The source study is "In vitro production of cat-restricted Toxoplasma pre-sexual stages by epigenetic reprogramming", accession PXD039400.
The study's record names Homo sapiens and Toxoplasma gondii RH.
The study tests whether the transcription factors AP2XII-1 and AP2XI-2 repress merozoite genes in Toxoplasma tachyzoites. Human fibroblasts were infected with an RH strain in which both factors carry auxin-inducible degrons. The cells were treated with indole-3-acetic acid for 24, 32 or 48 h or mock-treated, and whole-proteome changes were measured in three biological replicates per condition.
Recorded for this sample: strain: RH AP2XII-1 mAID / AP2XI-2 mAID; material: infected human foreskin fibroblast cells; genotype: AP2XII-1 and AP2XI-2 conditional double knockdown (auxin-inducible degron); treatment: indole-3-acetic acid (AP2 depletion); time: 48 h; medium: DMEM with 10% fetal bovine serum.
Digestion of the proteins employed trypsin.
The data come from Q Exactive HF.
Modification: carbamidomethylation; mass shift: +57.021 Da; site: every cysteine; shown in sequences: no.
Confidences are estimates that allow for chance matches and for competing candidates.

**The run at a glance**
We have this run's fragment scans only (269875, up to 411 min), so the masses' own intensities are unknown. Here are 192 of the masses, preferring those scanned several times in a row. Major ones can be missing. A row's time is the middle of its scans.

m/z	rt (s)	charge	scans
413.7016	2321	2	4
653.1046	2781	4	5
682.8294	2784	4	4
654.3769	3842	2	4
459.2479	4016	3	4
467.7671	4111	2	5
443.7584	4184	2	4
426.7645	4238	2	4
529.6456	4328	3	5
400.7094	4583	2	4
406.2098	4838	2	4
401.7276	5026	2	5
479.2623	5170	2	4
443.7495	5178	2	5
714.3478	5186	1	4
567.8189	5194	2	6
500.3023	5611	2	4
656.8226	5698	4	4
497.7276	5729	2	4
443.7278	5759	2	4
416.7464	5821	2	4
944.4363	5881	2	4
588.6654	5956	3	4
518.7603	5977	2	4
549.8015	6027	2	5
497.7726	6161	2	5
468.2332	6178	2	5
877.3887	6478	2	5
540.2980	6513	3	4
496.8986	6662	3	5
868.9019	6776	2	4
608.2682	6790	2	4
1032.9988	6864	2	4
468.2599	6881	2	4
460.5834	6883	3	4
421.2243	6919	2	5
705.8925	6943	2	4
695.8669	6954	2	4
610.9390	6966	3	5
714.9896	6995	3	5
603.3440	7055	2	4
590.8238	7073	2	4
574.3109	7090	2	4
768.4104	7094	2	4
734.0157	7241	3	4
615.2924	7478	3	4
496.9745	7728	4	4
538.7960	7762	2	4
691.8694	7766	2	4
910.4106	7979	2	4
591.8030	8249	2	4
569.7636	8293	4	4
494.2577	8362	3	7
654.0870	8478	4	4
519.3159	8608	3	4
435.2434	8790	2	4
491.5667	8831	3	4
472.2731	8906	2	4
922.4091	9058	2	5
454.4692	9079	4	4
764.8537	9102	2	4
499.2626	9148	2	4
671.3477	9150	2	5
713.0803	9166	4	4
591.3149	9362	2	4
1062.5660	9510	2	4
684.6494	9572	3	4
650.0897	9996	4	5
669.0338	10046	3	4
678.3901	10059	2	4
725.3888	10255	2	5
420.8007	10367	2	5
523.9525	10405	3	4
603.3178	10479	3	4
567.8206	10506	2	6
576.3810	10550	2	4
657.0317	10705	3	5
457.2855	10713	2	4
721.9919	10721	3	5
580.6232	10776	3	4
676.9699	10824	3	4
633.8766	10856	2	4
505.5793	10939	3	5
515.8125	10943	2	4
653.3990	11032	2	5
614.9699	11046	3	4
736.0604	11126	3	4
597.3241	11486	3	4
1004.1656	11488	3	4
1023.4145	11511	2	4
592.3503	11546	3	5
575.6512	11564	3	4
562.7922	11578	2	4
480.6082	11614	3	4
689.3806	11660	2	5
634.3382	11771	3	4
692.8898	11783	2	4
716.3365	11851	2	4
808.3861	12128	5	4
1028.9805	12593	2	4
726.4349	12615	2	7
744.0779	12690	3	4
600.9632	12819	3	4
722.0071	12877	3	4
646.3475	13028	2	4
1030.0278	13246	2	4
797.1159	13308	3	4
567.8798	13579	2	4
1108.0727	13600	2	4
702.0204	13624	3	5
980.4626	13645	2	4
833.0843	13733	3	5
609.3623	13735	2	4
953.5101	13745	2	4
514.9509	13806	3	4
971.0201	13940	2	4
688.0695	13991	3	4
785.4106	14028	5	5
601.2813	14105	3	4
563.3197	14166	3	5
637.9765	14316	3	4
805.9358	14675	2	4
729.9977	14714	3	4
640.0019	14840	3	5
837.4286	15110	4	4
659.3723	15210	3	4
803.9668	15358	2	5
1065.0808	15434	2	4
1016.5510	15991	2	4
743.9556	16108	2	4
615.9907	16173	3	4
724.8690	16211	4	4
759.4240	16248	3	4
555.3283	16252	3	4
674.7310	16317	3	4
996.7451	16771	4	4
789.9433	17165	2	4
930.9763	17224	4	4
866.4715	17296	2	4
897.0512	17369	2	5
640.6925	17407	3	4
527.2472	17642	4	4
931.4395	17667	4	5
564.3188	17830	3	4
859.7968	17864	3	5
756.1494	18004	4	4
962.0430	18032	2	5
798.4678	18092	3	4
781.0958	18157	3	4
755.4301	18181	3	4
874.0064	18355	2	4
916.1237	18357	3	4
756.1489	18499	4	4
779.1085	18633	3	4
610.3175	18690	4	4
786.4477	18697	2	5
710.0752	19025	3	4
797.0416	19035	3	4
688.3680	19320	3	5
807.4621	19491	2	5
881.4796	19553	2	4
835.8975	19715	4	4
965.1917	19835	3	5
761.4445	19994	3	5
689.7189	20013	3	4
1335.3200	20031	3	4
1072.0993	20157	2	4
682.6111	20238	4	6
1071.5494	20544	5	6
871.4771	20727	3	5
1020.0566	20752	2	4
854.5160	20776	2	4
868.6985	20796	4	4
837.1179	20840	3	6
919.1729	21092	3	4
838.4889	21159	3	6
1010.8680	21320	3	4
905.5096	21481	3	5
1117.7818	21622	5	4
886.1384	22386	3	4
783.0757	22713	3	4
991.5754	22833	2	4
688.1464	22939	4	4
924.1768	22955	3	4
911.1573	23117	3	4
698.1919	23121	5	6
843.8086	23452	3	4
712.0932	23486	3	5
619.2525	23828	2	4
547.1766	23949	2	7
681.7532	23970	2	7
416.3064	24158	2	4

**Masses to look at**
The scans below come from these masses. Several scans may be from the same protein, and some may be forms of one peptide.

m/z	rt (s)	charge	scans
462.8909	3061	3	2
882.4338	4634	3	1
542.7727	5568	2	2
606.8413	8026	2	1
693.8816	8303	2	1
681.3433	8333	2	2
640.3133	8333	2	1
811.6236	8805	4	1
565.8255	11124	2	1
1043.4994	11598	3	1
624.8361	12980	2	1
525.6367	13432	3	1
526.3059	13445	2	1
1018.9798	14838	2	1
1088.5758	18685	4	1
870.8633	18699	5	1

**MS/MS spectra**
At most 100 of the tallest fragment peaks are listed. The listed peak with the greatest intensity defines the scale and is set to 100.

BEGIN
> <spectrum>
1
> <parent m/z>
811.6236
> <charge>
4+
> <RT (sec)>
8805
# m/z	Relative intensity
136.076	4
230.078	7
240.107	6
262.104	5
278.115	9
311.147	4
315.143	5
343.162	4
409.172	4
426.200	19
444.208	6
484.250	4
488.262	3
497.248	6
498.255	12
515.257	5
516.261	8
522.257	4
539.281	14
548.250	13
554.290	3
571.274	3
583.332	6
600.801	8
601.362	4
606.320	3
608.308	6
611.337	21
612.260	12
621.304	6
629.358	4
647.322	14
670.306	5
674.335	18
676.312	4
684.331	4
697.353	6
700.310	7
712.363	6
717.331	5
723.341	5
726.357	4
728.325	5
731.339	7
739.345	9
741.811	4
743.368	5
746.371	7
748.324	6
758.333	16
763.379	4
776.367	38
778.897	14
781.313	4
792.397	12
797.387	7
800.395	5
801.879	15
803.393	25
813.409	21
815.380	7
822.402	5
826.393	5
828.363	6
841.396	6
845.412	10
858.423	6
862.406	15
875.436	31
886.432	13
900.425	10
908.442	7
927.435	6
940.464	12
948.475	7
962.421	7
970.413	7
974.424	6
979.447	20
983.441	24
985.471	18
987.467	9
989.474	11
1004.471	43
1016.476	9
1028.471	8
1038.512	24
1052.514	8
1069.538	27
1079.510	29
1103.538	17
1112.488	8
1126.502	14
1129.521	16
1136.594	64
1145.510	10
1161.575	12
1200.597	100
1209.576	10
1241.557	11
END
Labelled peaks: nothing assigned
Proposed sequence: none found

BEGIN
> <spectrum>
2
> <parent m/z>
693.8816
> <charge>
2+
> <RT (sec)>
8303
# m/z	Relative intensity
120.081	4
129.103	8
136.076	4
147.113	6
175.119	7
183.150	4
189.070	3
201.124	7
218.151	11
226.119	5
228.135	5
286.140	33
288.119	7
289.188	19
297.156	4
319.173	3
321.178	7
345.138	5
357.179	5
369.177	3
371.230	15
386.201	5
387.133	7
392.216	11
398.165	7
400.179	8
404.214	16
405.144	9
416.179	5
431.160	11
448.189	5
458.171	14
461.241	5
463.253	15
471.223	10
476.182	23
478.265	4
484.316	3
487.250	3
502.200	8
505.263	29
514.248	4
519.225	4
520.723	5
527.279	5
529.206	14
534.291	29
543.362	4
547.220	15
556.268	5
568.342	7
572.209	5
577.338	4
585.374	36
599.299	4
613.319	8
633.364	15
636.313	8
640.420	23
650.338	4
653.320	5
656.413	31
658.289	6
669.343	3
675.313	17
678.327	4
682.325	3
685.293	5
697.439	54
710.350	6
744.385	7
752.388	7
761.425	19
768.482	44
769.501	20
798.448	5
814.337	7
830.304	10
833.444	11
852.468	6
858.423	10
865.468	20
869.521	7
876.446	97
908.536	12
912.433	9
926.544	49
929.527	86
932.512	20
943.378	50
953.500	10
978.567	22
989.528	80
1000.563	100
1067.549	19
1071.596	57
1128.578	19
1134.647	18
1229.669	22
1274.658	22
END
Labelled peaks: y(1) = 175.119, y(5) = 585.374, y(6) = 656.413, y(7) = 769.501, y(8) = 929.527, y(9) = 1000.563, y(10) = 1071.596, y(12) = 1229.669, b(5) = 386.201, y(5)-NH3 = 568.342, b(3)-H2O = 226.119, b(4)-H2O = 297.156, a(2) = 129.103
Proposed sequence: GVSAAACLAPSLLR as its M+1 isotope (0.99)

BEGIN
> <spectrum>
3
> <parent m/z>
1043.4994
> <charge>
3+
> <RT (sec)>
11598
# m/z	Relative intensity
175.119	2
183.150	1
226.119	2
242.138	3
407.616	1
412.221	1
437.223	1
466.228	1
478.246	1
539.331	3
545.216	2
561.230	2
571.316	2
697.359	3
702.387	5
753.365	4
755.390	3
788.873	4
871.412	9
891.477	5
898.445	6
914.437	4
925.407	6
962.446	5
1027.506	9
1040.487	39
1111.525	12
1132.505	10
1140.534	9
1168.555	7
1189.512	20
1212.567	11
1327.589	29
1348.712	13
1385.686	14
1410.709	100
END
Labelled peaks: y(1) = 175.119, y(4) = 478.246, y(6) = 753.365, y(9) = 1040.487, y(10) = 1111.525, y(11) = 1212.567, y(12) = 1327.589, y(16)^2 = 898.445, b(10)-H2O = 1168.555
Proposed sequence: KQVEVDAQQCM[Oxidation]LEILDTAGTEQFTAMR (0.90)

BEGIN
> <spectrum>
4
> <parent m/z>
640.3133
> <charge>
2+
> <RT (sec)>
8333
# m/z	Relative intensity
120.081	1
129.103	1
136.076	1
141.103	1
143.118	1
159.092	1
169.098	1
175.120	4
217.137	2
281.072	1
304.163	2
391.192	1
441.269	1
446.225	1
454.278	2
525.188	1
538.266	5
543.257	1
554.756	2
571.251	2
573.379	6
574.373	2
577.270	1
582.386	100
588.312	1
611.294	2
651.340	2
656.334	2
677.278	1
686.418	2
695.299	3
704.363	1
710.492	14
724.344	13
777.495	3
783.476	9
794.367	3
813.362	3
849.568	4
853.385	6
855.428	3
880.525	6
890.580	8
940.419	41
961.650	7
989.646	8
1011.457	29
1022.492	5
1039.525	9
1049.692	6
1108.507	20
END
Labelled peaks: y(1) = 175.120, y(3) = 391.192, y(4) = 538.266, y(5) = 724.344, y(6) = 853.385, y(7) = 940.419, y(8) = 1011.457, y(9) = 1108.507, y(9)^2 = 554.756, y(10)^2 = 611.294, a(2) = 143.118, int. PASEW = 571.251, imm. F = 120.081, imm. W = 159.092
Proposed sequence: GLPASEWFTDR as its M+1 isotope (0.99)

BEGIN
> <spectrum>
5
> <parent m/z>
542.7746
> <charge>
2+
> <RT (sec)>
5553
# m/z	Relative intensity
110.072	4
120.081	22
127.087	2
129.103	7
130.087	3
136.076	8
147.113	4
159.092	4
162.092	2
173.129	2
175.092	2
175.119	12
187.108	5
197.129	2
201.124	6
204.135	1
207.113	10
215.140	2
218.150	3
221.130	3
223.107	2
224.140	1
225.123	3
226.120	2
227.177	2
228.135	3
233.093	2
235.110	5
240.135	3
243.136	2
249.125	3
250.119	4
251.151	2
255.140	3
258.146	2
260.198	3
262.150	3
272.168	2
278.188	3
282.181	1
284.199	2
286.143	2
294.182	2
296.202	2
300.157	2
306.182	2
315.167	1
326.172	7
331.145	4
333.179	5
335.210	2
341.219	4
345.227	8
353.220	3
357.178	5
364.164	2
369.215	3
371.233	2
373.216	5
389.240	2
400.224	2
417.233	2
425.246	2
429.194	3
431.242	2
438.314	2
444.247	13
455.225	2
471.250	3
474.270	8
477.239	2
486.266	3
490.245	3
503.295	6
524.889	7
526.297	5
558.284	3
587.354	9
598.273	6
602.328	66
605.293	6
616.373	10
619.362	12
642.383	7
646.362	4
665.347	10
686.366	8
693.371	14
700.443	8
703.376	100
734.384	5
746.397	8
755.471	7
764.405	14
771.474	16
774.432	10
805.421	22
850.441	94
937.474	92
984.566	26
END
Labelled peaks: y(1) = 175.119, y(3) = 345.227, y(4) = 474.270, y(6) = 602.328, y(7) = 703.376, y(8) = 850.441, y(9) = 937.474, b(2) = 235.110, b(3)-H2O = 364.164, a(2) = 207.113, int. FT-CO = 221.130, int. FT = 249.125, int. EGI = 300.157, imm. F = 120.081
Proposed sequence: FSFTGAEGIR (0.99)

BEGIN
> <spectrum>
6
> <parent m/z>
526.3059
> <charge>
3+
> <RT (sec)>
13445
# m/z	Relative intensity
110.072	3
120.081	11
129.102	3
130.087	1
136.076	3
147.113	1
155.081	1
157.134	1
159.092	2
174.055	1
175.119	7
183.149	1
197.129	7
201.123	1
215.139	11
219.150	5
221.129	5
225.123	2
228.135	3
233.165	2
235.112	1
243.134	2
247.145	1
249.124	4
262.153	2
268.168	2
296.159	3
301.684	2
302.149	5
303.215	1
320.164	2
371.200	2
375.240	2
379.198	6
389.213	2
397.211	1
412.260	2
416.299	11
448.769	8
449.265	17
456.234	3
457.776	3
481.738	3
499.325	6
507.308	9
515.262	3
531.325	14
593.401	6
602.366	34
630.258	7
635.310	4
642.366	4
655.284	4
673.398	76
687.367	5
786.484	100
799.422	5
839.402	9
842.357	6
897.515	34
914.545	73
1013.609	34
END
Labelled peaks: y(1) = 175.119, y(2) = 303.215, y(3) = 416.299, y(4) = 531.325, y(5) = 602.366, y(5)^2 = 301.684, y(6) = 673.398, y(7) = 786.484, y(8) = 914.545, y(8)^2 = 457.776, y(9) = 1013.609, y(9)^2 = 507.308, b(2) = 243.134, y(8)-NH3 = 897.515, y(8)-H2O^2 = 448.769, y(8)-NH3^2 = 449.265, b(2)-H2O = 225.123, b(3)-H2O = 296.159, b(4)-H2O = 397.211, a(2) = 215.139, int. FV-CO = 219.150, int. TF-CO = 221.129, int. VQ = 228.135, int. FV = 247.145, int. TF = 249.124, imm. F = 120.081
Proposed sequence: ELATFVQLAADLKR as its M+2 isotope (0.99)

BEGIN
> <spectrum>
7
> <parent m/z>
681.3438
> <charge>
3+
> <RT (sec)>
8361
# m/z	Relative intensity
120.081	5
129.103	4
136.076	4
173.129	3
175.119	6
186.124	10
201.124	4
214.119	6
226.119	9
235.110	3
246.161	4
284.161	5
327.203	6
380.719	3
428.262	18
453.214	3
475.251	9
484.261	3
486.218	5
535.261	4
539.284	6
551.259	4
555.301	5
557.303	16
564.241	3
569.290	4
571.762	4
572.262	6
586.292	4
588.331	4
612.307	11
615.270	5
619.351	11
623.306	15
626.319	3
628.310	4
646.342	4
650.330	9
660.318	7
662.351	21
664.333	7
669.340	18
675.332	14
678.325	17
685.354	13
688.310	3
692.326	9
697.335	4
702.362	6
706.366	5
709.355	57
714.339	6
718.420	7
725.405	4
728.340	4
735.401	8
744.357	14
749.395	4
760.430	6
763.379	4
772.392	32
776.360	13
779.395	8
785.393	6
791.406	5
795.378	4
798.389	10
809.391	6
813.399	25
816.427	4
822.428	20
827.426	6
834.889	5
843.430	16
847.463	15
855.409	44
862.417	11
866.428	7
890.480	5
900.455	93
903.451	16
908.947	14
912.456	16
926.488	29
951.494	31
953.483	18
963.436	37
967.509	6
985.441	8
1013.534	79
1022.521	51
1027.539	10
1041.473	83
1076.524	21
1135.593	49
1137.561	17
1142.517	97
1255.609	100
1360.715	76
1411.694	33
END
Labelled peaks: y(1) = 175.119, y(2) = 246.161, y(6) = 669.340, y(7) = 798.389, y(8) = 855.409, y(10) = 1041.473, y(11) = 1142.517, y(11)^2 = 571.762, y(12) = 1255.609, y(12)^2 = 628.310, y(14) = 1411.694, b(2) = 214.119, b(3) = 327.203, y(14)-H2O^2 = 697.335, y(16)-H2O^2 = 813.399, b(6)-H2O = 612.307, a(2) = 186.124, precursor-NH3^3 = 675.332, y(11)^2+i = 572.262
Proposed sequence: NVLATMGVLTGEGEGHQTAR as its M+1 isotope (0.99)

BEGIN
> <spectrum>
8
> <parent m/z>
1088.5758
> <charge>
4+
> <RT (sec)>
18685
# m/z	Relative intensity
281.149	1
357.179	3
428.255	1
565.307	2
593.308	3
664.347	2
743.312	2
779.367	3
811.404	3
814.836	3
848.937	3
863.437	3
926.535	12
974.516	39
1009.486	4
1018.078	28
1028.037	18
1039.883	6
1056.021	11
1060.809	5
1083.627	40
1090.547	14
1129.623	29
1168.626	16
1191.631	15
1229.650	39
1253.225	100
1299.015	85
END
Labelled peaks: y(19)^2 = 1018.078, y(22)^2 = 1168.626, y(34)^3 = 1229.650, y(36)^3 = 1299.015, y(38)^4 = 1028.037, b(3) = 357.179, b(5) = 593.308, b(6) = 664.347, b(7) = 779.367, a(5) = 565.307
Proposed sequence: LQDVHADADVLERPQLVDSVDAQAAERPLDGLEQALLLAR as its M+1 isotope (0.55)

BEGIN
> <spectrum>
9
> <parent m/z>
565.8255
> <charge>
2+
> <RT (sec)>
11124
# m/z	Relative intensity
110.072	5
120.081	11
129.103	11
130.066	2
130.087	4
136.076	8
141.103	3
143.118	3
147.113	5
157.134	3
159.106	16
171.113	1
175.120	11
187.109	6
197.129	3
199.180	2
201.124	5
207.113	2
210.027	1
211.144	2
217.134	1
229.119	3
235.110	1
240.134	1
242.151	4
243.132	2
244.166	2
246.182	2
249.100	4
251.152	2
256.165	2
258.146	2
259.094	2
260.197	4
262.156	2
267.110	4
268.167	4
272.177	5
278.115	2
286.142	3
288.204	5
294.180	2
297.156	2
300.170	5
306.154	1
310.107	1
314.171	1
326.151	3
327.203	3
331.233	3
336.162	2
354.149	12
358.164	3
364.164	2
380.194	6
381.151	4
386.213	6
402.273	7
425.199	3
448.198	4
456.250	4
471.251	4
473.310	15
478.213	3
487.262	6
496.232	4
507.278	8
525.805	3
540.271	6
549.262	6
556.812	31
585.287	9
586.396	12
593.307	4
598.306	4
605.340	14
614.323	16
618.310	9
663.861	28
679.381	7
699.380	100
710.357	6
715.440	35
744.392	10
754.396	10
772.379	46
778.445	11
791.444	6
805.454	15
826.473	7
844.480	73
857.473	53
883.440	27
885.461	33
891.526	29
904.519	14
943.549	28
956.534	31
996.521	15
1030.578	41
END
Labelled peaks: y(1) = 147.113, y(2) = 260.197, y(3) = 331.233, y(4) = 402.273, y(5) = 473.310, y(6) = 586.396, y(7) = 715.440, y(8) = 844.480, y(9) = 943.549, y(10) = 1030.578, b(2) = 187.109, y(1)-H2O = 129.103, y(1)-NH3 = 130.087, y(8)-H2O = 826.473, y(10)-NH3^2 = 507.278, b(3)-H2O = 268.167, precursor-NH3^2 = 556.812, int. LAA = 256.165, int. ELA = 314.171, int. LAAA = 327.203, int. VEE = 358.164
Proposed sequence: VSVEELAAALK as its M+1 isotope (0.90)

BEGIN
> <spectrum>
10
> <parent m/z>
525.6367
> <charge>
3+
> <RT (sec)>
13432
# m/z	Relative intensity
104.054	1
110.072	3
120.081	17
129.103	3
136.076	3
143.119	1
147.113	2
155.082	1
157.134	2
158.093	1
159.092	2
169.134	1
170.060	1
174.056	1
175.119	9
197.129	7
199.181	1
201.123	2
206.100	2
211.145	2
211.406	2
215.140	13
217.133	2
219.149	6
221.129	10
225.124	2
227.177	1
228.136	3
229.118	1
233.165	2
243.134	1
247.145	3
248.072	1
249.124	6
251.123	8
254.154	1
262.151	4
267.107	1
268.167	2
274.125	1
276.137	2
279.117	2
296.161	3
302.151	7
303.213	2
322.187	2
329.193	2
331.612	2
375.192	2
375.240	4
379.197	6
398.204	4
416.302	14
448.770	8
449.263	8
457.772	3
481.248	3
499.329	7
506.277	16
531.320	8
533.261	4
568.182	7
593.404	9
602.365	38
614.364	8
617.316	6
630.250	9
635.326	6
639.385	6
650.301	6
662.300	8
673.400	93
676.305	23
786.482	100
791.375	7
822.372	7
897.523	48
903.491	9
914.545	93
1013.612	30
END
Labelled peaks: y(1) = 175.119, y(2) = 303.213, y(3) = 416.302, y(4) = 531.320, y(5) = 602.365, y(6) = 673.400, y(7) = 786.482, y(8) = 914.545, y(8)^2 = 457.772, y(9) = 1013.612, b(2) = 243.134, y(1)-NH3 = 158.093, y(8)-NH3 = 897.523, y(8)-H2O^2 = 448.770, y(8)-NH3^2 = 449.263, b(2)-H2O = 225.124, b(3)-H2O = 296.161, a(2) = 215.140, int. DL-CO = 201.123, int. FV-CO = 219.149, int. TF-CO = 221.129, int. VQ = 228.136, int. DL = 229.118, int. FV = 247.145, int. TF = 249.124, imm. F = 120.081
Proposed sequence: ELATFVQLAADLKR (0.99)

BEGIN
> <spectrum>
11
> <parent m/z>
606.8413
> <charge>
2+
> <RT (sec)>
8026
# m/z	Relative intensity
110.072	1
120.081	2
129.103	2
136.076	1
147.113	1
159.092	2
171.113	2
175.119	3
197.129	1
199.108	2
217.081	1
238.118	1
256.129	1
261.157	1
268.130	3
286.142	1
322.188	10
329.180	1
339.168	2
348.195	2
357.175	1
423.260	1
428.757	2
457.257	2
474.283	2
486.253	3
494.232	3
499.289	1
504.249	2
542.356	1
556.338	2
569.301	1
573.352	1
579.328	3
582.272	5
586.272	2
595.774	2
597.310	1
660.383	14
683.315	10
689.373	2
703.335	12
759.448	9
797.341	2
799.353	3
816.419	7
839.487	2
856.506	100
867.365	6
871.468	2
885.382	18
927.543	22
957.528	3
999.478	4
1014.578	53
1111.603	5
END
Labelled peaks: y(1) = 175.119, y(3) = 474.283, y(4) = 573.352, y(5) = 660.383, y(6) = 759.448, y(7) = 856.506, y(7)^2 = 428.757, y(8) = 927.543, y(9) = 1014.578, b(2) = 199.108, b(3) = 286.142, b(4) = 357.175, y(3)-NH3 = 457.257, b(3)-H2O = 268.130, b(4)-H2O = 339.168, a(2) = 171.113, a(4) = 329.180, int. PV = 197.129, int. PSA-H2O = 238.118, int. PSA = 256.129, imm. W = 159.092
Proposed sequence: TPSAPVSVWLR (0.99)

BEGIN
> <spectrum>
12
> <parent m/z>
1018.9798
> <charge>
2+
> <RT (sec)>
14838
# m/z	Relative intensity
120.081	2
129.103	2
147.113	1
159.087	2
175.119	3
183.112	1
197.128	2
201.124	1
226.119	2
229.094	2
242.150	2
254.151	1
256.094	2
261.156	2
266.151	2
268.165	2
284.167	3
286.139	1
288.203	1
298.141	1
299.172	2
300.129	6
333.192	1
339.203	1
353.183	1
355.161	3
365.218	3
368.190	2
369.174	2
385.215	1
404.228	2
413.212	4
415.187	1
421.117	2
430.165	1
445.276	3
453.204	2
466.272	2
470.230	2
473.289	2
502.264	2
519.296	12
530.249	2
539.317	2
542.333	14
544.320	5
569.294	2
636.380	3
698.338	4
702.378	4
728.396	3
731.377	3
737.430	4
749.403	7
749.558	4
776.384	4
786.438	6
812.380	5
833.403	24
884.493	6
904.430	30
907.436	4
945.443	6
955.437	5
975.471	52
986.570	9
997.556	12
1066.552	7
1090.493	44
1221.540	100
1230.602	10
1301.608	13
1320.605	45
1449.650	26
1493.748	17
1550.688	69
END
Labelled peaks: y(1) = 175.119, y(2) = 288.203, y(4) = 473.289, y(5) = 544.320, y(7) = 833.403, y(8) = 904.430, y(9) = 975.471, y(10) = 1090.493, y(11) = 1221.540, y(12) = 1320.605, y(13) = 1449.650, y(14) = 1550.688, b(3) = 286.139, y(3)-NH3 = 385.215, b(4)-H2O = 355.161, b(6)-H2O = 569.294, b(7)-H2O = 698.338, int. SL-H2O = 183.112, int. SL = 201.124, int. ANI = 299.172
Proposed sequence: VDASLTEVMDAACEAANIR as its M+1 isotope (0.99)

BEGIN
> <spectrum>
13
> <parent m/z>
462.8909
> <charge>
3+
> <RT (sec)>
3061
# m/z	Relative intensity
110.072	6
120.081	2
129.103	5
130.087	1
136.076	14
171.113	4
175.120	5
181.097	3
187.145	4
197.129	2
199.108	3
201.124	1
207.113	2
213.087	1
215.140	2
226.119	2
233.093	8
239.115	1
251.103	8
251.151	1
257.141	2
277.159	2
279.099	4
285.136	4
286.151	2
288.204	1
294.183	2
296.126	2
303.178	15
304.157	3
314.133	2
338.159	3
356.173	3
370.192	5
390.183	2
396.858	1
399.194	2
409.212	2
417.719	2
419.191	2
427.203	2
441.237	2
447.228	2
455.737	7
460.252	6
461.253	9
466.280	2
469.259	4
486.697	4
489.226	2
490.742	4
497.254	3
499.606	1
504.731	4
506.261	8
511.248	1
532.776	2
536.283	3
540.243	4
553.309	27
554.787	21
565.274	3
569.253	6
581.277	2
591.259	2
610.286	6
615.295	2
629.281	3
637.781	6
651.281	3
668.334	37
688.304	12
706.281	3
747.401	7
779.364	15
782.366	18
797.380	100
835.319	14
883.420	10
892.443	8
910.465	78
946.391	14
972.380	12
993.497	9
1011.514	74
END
Labelled peaks: y(3) = 466.280, y(4) = 553.309, y(4)^2 = 277.159, y(5) = 668.334, y(6) = 797.380, y(6)^2 = 399.194, y(7) = 910.465, y(7)^2 = 455.737, y(8) = 1011.514, y(8)^2 = 506.261, y(9)^2 = 554.787, y(9)^3 = 370.192, b(2) = 279.099, y(1)-H2O = 129.103, y(1)-NH3 = 130.087, y(4)-NH3 = 536.283, y(6)-H2O = 779.364, y(7)-NH3^2 = 447.228, y(8)-H2O = 993.497, y(8)-H2O^2 = 497.254, a(2) = 251.103, int. PT-CO = 171.113, int. PT-H2O = 181.097, int. TI-CO = 187.145, int. TI-H2O = 197.129, int. PT = 199.108, int. DP = 213.087, int. TI = 215.140, int. DPT-H2O = 296.126, int. DPT = 314.133, int. PTIE = 441.237, imm. Y = 136.076
Proposed sequence: YDPTIEDSYRK (0.99)

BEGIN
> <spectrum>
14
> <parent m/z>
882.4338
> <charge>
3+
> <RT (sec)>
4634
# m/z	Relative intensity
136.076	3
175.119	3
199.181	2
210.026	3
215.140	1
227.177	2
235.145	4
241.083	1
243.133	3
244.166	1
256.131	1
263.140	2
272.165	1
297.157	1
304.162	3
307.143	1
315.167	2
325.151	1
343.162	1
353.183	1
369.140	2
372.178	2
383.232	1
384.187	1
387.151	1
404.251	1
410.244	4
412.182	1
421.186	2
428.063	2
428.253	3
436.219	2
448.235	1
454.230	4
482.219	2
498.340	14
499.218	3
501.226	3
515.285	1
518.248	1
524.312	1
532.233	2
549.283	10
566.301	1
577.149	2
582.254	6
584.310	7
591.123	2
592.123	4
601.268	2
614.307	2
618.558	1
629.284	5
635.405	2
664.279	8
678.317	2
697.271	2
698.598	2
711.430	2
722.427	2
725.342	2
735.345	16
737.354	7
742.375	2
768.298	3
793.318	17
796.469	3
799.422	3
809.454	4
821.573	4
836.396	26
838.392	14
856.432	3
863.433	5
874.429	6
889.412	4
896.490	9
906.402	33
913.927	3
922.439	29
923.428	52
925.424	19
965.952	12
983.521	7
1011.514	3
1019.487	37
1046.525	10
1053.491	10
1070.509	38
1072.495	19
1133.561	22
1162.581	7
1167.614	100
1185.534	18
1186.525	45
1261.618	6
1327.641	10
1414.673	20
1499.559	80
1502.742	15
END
Labelled peaks: y(1) = 175.119, y(4) = 498.340, y(5) = 635.405, y(6) = 722.427, y(7) = 809.454, y(8) = 896.490, y(9) = 983.521, y(11) = 1167.614, y(11)^2 = 584.310, y(12) = 1327.641, y(13) = 1414.673, y(16)^2 = 838.392, y(18)^2 = 922.439, y(19)^2 = 965.952, b(2) = 227.177, b(4) = 428.253, y(18)-NH3^2 = 913.927, b(4)-H2O = 410.244, b(5)-NH3 = 524.312, a(2) = 199.181, int. SPA = 256.131, int. LNS-H2O = 297.157, int. LNS = 315.167, int. SSPA = 343.162
Proposed sequence: LLNSLSSSPASSSSCPSSSSSHPLLR (0.99)
Apparently also in the isolation window: LEEEQIILEDQNCK (2+), giving b(2) = 243.133, y(2) = 307.143, b(3) = 372.178, y(3) = 421.186, y(6) = 793.318, y(7) = 906.402, y(8) = 1019.487

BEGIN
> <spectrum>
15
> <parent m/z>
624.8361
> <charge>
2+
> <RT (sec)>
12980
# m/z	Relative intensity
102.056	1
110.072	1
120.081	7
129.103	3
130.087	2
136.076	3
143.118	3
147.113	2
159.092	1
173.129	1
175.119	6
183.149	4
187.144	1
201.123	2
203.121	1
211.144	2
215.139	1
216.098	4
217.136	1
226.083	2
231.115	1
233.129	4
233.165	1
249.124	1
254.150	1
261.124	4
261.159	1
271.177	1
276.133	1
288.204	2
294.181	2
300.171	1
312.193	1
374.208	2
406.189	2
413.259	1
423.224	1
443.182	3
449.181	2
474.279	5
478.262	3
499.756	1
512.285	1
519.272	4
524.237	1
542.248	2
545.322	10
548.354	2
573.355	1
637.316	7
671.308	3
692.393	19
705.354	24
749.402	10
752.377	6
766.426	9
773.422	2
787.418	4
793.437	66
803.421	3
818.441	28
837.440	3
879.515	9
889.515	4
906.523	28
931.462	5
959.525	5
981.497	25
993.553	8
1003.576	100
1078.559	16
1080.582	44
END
Labelled peaks: y(1) = 175.119, y(3) = 406.189, y(4) = 519.272, y(5) = 705.354, y(6) = 818.441, y(7) = 981.497, y(8) = 1078.559, a(2) = 143.118, int. LPY = 374.208, int. LWL = 413.259, imm. Y = 136.076, imm. W = 159.092
Proposed sequence: GLPYLWLACR (0.99)
Apparently also in the isolation window: NEPLTFAWLR (2+), giving y(2) = 288.204, y(4) = 545.322, y(5) = 692.393, y(6) = 793.437, y(7) = 906.523, y(8) = 1003.576

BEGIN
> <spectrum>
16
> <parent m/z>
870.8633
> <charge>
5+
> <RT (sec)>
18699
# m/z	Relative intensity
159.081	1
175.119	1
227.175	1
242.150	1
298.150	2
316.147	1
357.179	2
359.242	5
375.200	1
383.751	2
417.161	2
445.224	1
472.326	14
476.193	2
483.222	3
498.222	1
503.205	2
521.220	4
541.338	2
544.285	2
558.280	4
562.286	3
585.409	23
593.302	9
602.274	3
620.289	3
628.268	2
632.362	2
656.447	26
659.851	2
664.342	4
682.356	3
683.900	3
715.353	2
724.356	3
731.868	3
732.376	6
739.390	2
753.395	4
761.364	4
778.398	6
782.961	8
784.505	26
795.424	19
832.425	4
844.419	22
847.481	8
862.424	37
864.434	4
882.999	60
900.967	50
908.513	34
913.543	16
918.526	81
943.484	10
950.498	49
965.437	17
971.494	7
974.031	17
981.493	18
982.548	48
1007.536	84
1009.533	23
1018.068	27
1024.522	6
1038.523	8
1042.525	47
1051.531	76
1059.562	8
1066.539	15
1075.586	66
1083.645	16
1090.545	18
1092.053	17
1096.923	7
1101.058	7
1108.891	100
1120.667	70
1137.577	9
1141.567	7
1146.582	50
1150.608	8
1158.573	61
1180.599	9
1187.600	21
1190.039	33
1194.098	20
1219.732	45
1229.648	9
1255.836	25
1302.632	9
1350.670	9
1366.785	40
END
Labelled peaks: y(1) = 175.119, y(3) = 359.242, y(4) = 472.326, y(5) = 585.409, y(6) = 656.447, y(7) = 784.505, y(8) = 913.543, y(10) = 1083.645, y(14)^2 = 782.961, y(15)^2 = 847.481, y(16)^2 = 882.999, y(17)^2 = 918.526, y(18)^2 = 982.548, y(19)^2 = 1018.068, y(20)^2 = 1075.586, y(34)^3 = 1229.648, b(2) = 242.150, b(3) = 357.179, b(5) = 593.302, b(6) = 664.342, b(9) = 965.437, b(9)^2 = 483.222, b(13)^2 = 731.868, b(15)^2 = 844.419, b(16)^2 = 900.967, b(17)^2 = 950.498, b(19)^2 = 1051.531, b(20)^2 = 1101.058, b(21)^2 = 1158.573, b(22)^2 = 1194.098, b(27)^3 = 981.493, b(31)^3 = 1108.891, b(32)^3 = 1146.582, y(18)-NH3^2 = 974.031, b(7)-H2O = 761.364, b(19)-H2O^2 = 1042.525, b(20)-H2O^2 = 1092.053, int. LL = 227.175, int. DSVD = 417.161
Proposed sequence: LQDVHADADVLERPQLVDSVDAQAAERPLDGLEQALLLAR (0.99)
Apparently also in the isolation window: GMGGAFVLVLYDEIKK (2+), giving b(6) = 521.220, b(7) = 620.289, y(5) = 632.362, y(6) = 795.424, y(7) = 908.513, y(9) = 1120.667, y(10) = 1219.732

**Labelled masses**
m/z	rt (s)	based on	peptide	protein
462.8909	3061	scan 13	YDPTIEDSYRK	RAP1B (or a close relative)
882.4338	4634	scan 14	LLNSLSSSPASSSSCPSSSSSHPLLR	TPR domain-containing protein (V4Z0B6)
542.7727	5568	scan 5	FSFTGAEGIR	TPR domain-containing protein (V4Z0B6)
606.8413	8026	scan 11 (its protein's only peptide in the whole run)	TPSAPVSVWLR	Putative transmembrane protein (B9PKS6) (rests on one peptide)
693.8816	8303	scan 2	GVSAAACLAPSLLR as its M+1 isotope	TPR domain-containing protein (V4Z0B6)
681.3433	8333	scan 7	NVLATMGVLTGEGEGHQTAR as its M+1 isotope	TPR domain-containing protein (V4Z0B6)
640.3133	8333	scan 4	GLPASEWFTDR as its M+1 isotope	TPR domain-containing protein (V4Z0B6)
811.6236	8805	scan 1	unassigned	-
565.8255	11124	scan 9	VSVEELAAALK as its M+1 isotope	TPR domain-containing protein (V4Z0B6)
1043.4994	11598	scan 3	KQVEVDAQQCM[Oxidation]LEILDTAGTEQFTAMR	RAP1B
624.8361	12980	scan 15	GLPYLWLACR	TPR domain-containing protein (V4Z0B6)
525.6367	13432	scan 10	ELATFVQLAADLKR	TPR domain-containing protein (V4Z0B6)
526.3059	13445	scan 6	ELATFVQLAADLKR as its M+2 isotope	TPR domain-containing protein (V4Z0B6)
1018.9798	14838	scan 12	VDASLTEVMDAACEAANIR as its M+1 isotope	TPR domain-containing protein (V4Z0B6)
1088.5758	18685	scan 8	LQDVHADADVLERPQLVDSVDAQAAERPLDGLEQALLLAR as its M+1 isotope (uncertain)	TPR domain-containing protein (V4Z0B6), if the peptide is right
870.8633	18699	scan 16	LQDVHADADVLERPQLVDSVDAQAAERPLDGLEQALLLAR	TPR domain-containing protein (V4Z0B6)

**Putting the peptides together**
- Scans 2, 4, 5, 6, 7, 9, 10, 12, 14, 15 and 16: 10 peptides of TPR domain-containing protein (BN1205_083045, V4Z0B6, Toxoplasma gondii). These scans cover residues 75-88, 363-372, 421-445, 465-484, 497-522, 551-561, 580-608 and 730-769 of its 1383 residues. Scan 8 may belong here too.
- Scans 3 and 13: 2 peptides of Ras-related protein Rap-1b (RAP1B, P61224, Homo sapiens). These scans cover residues 32-68 of its 184 residues. 1 of the peptides could also come from a close relative.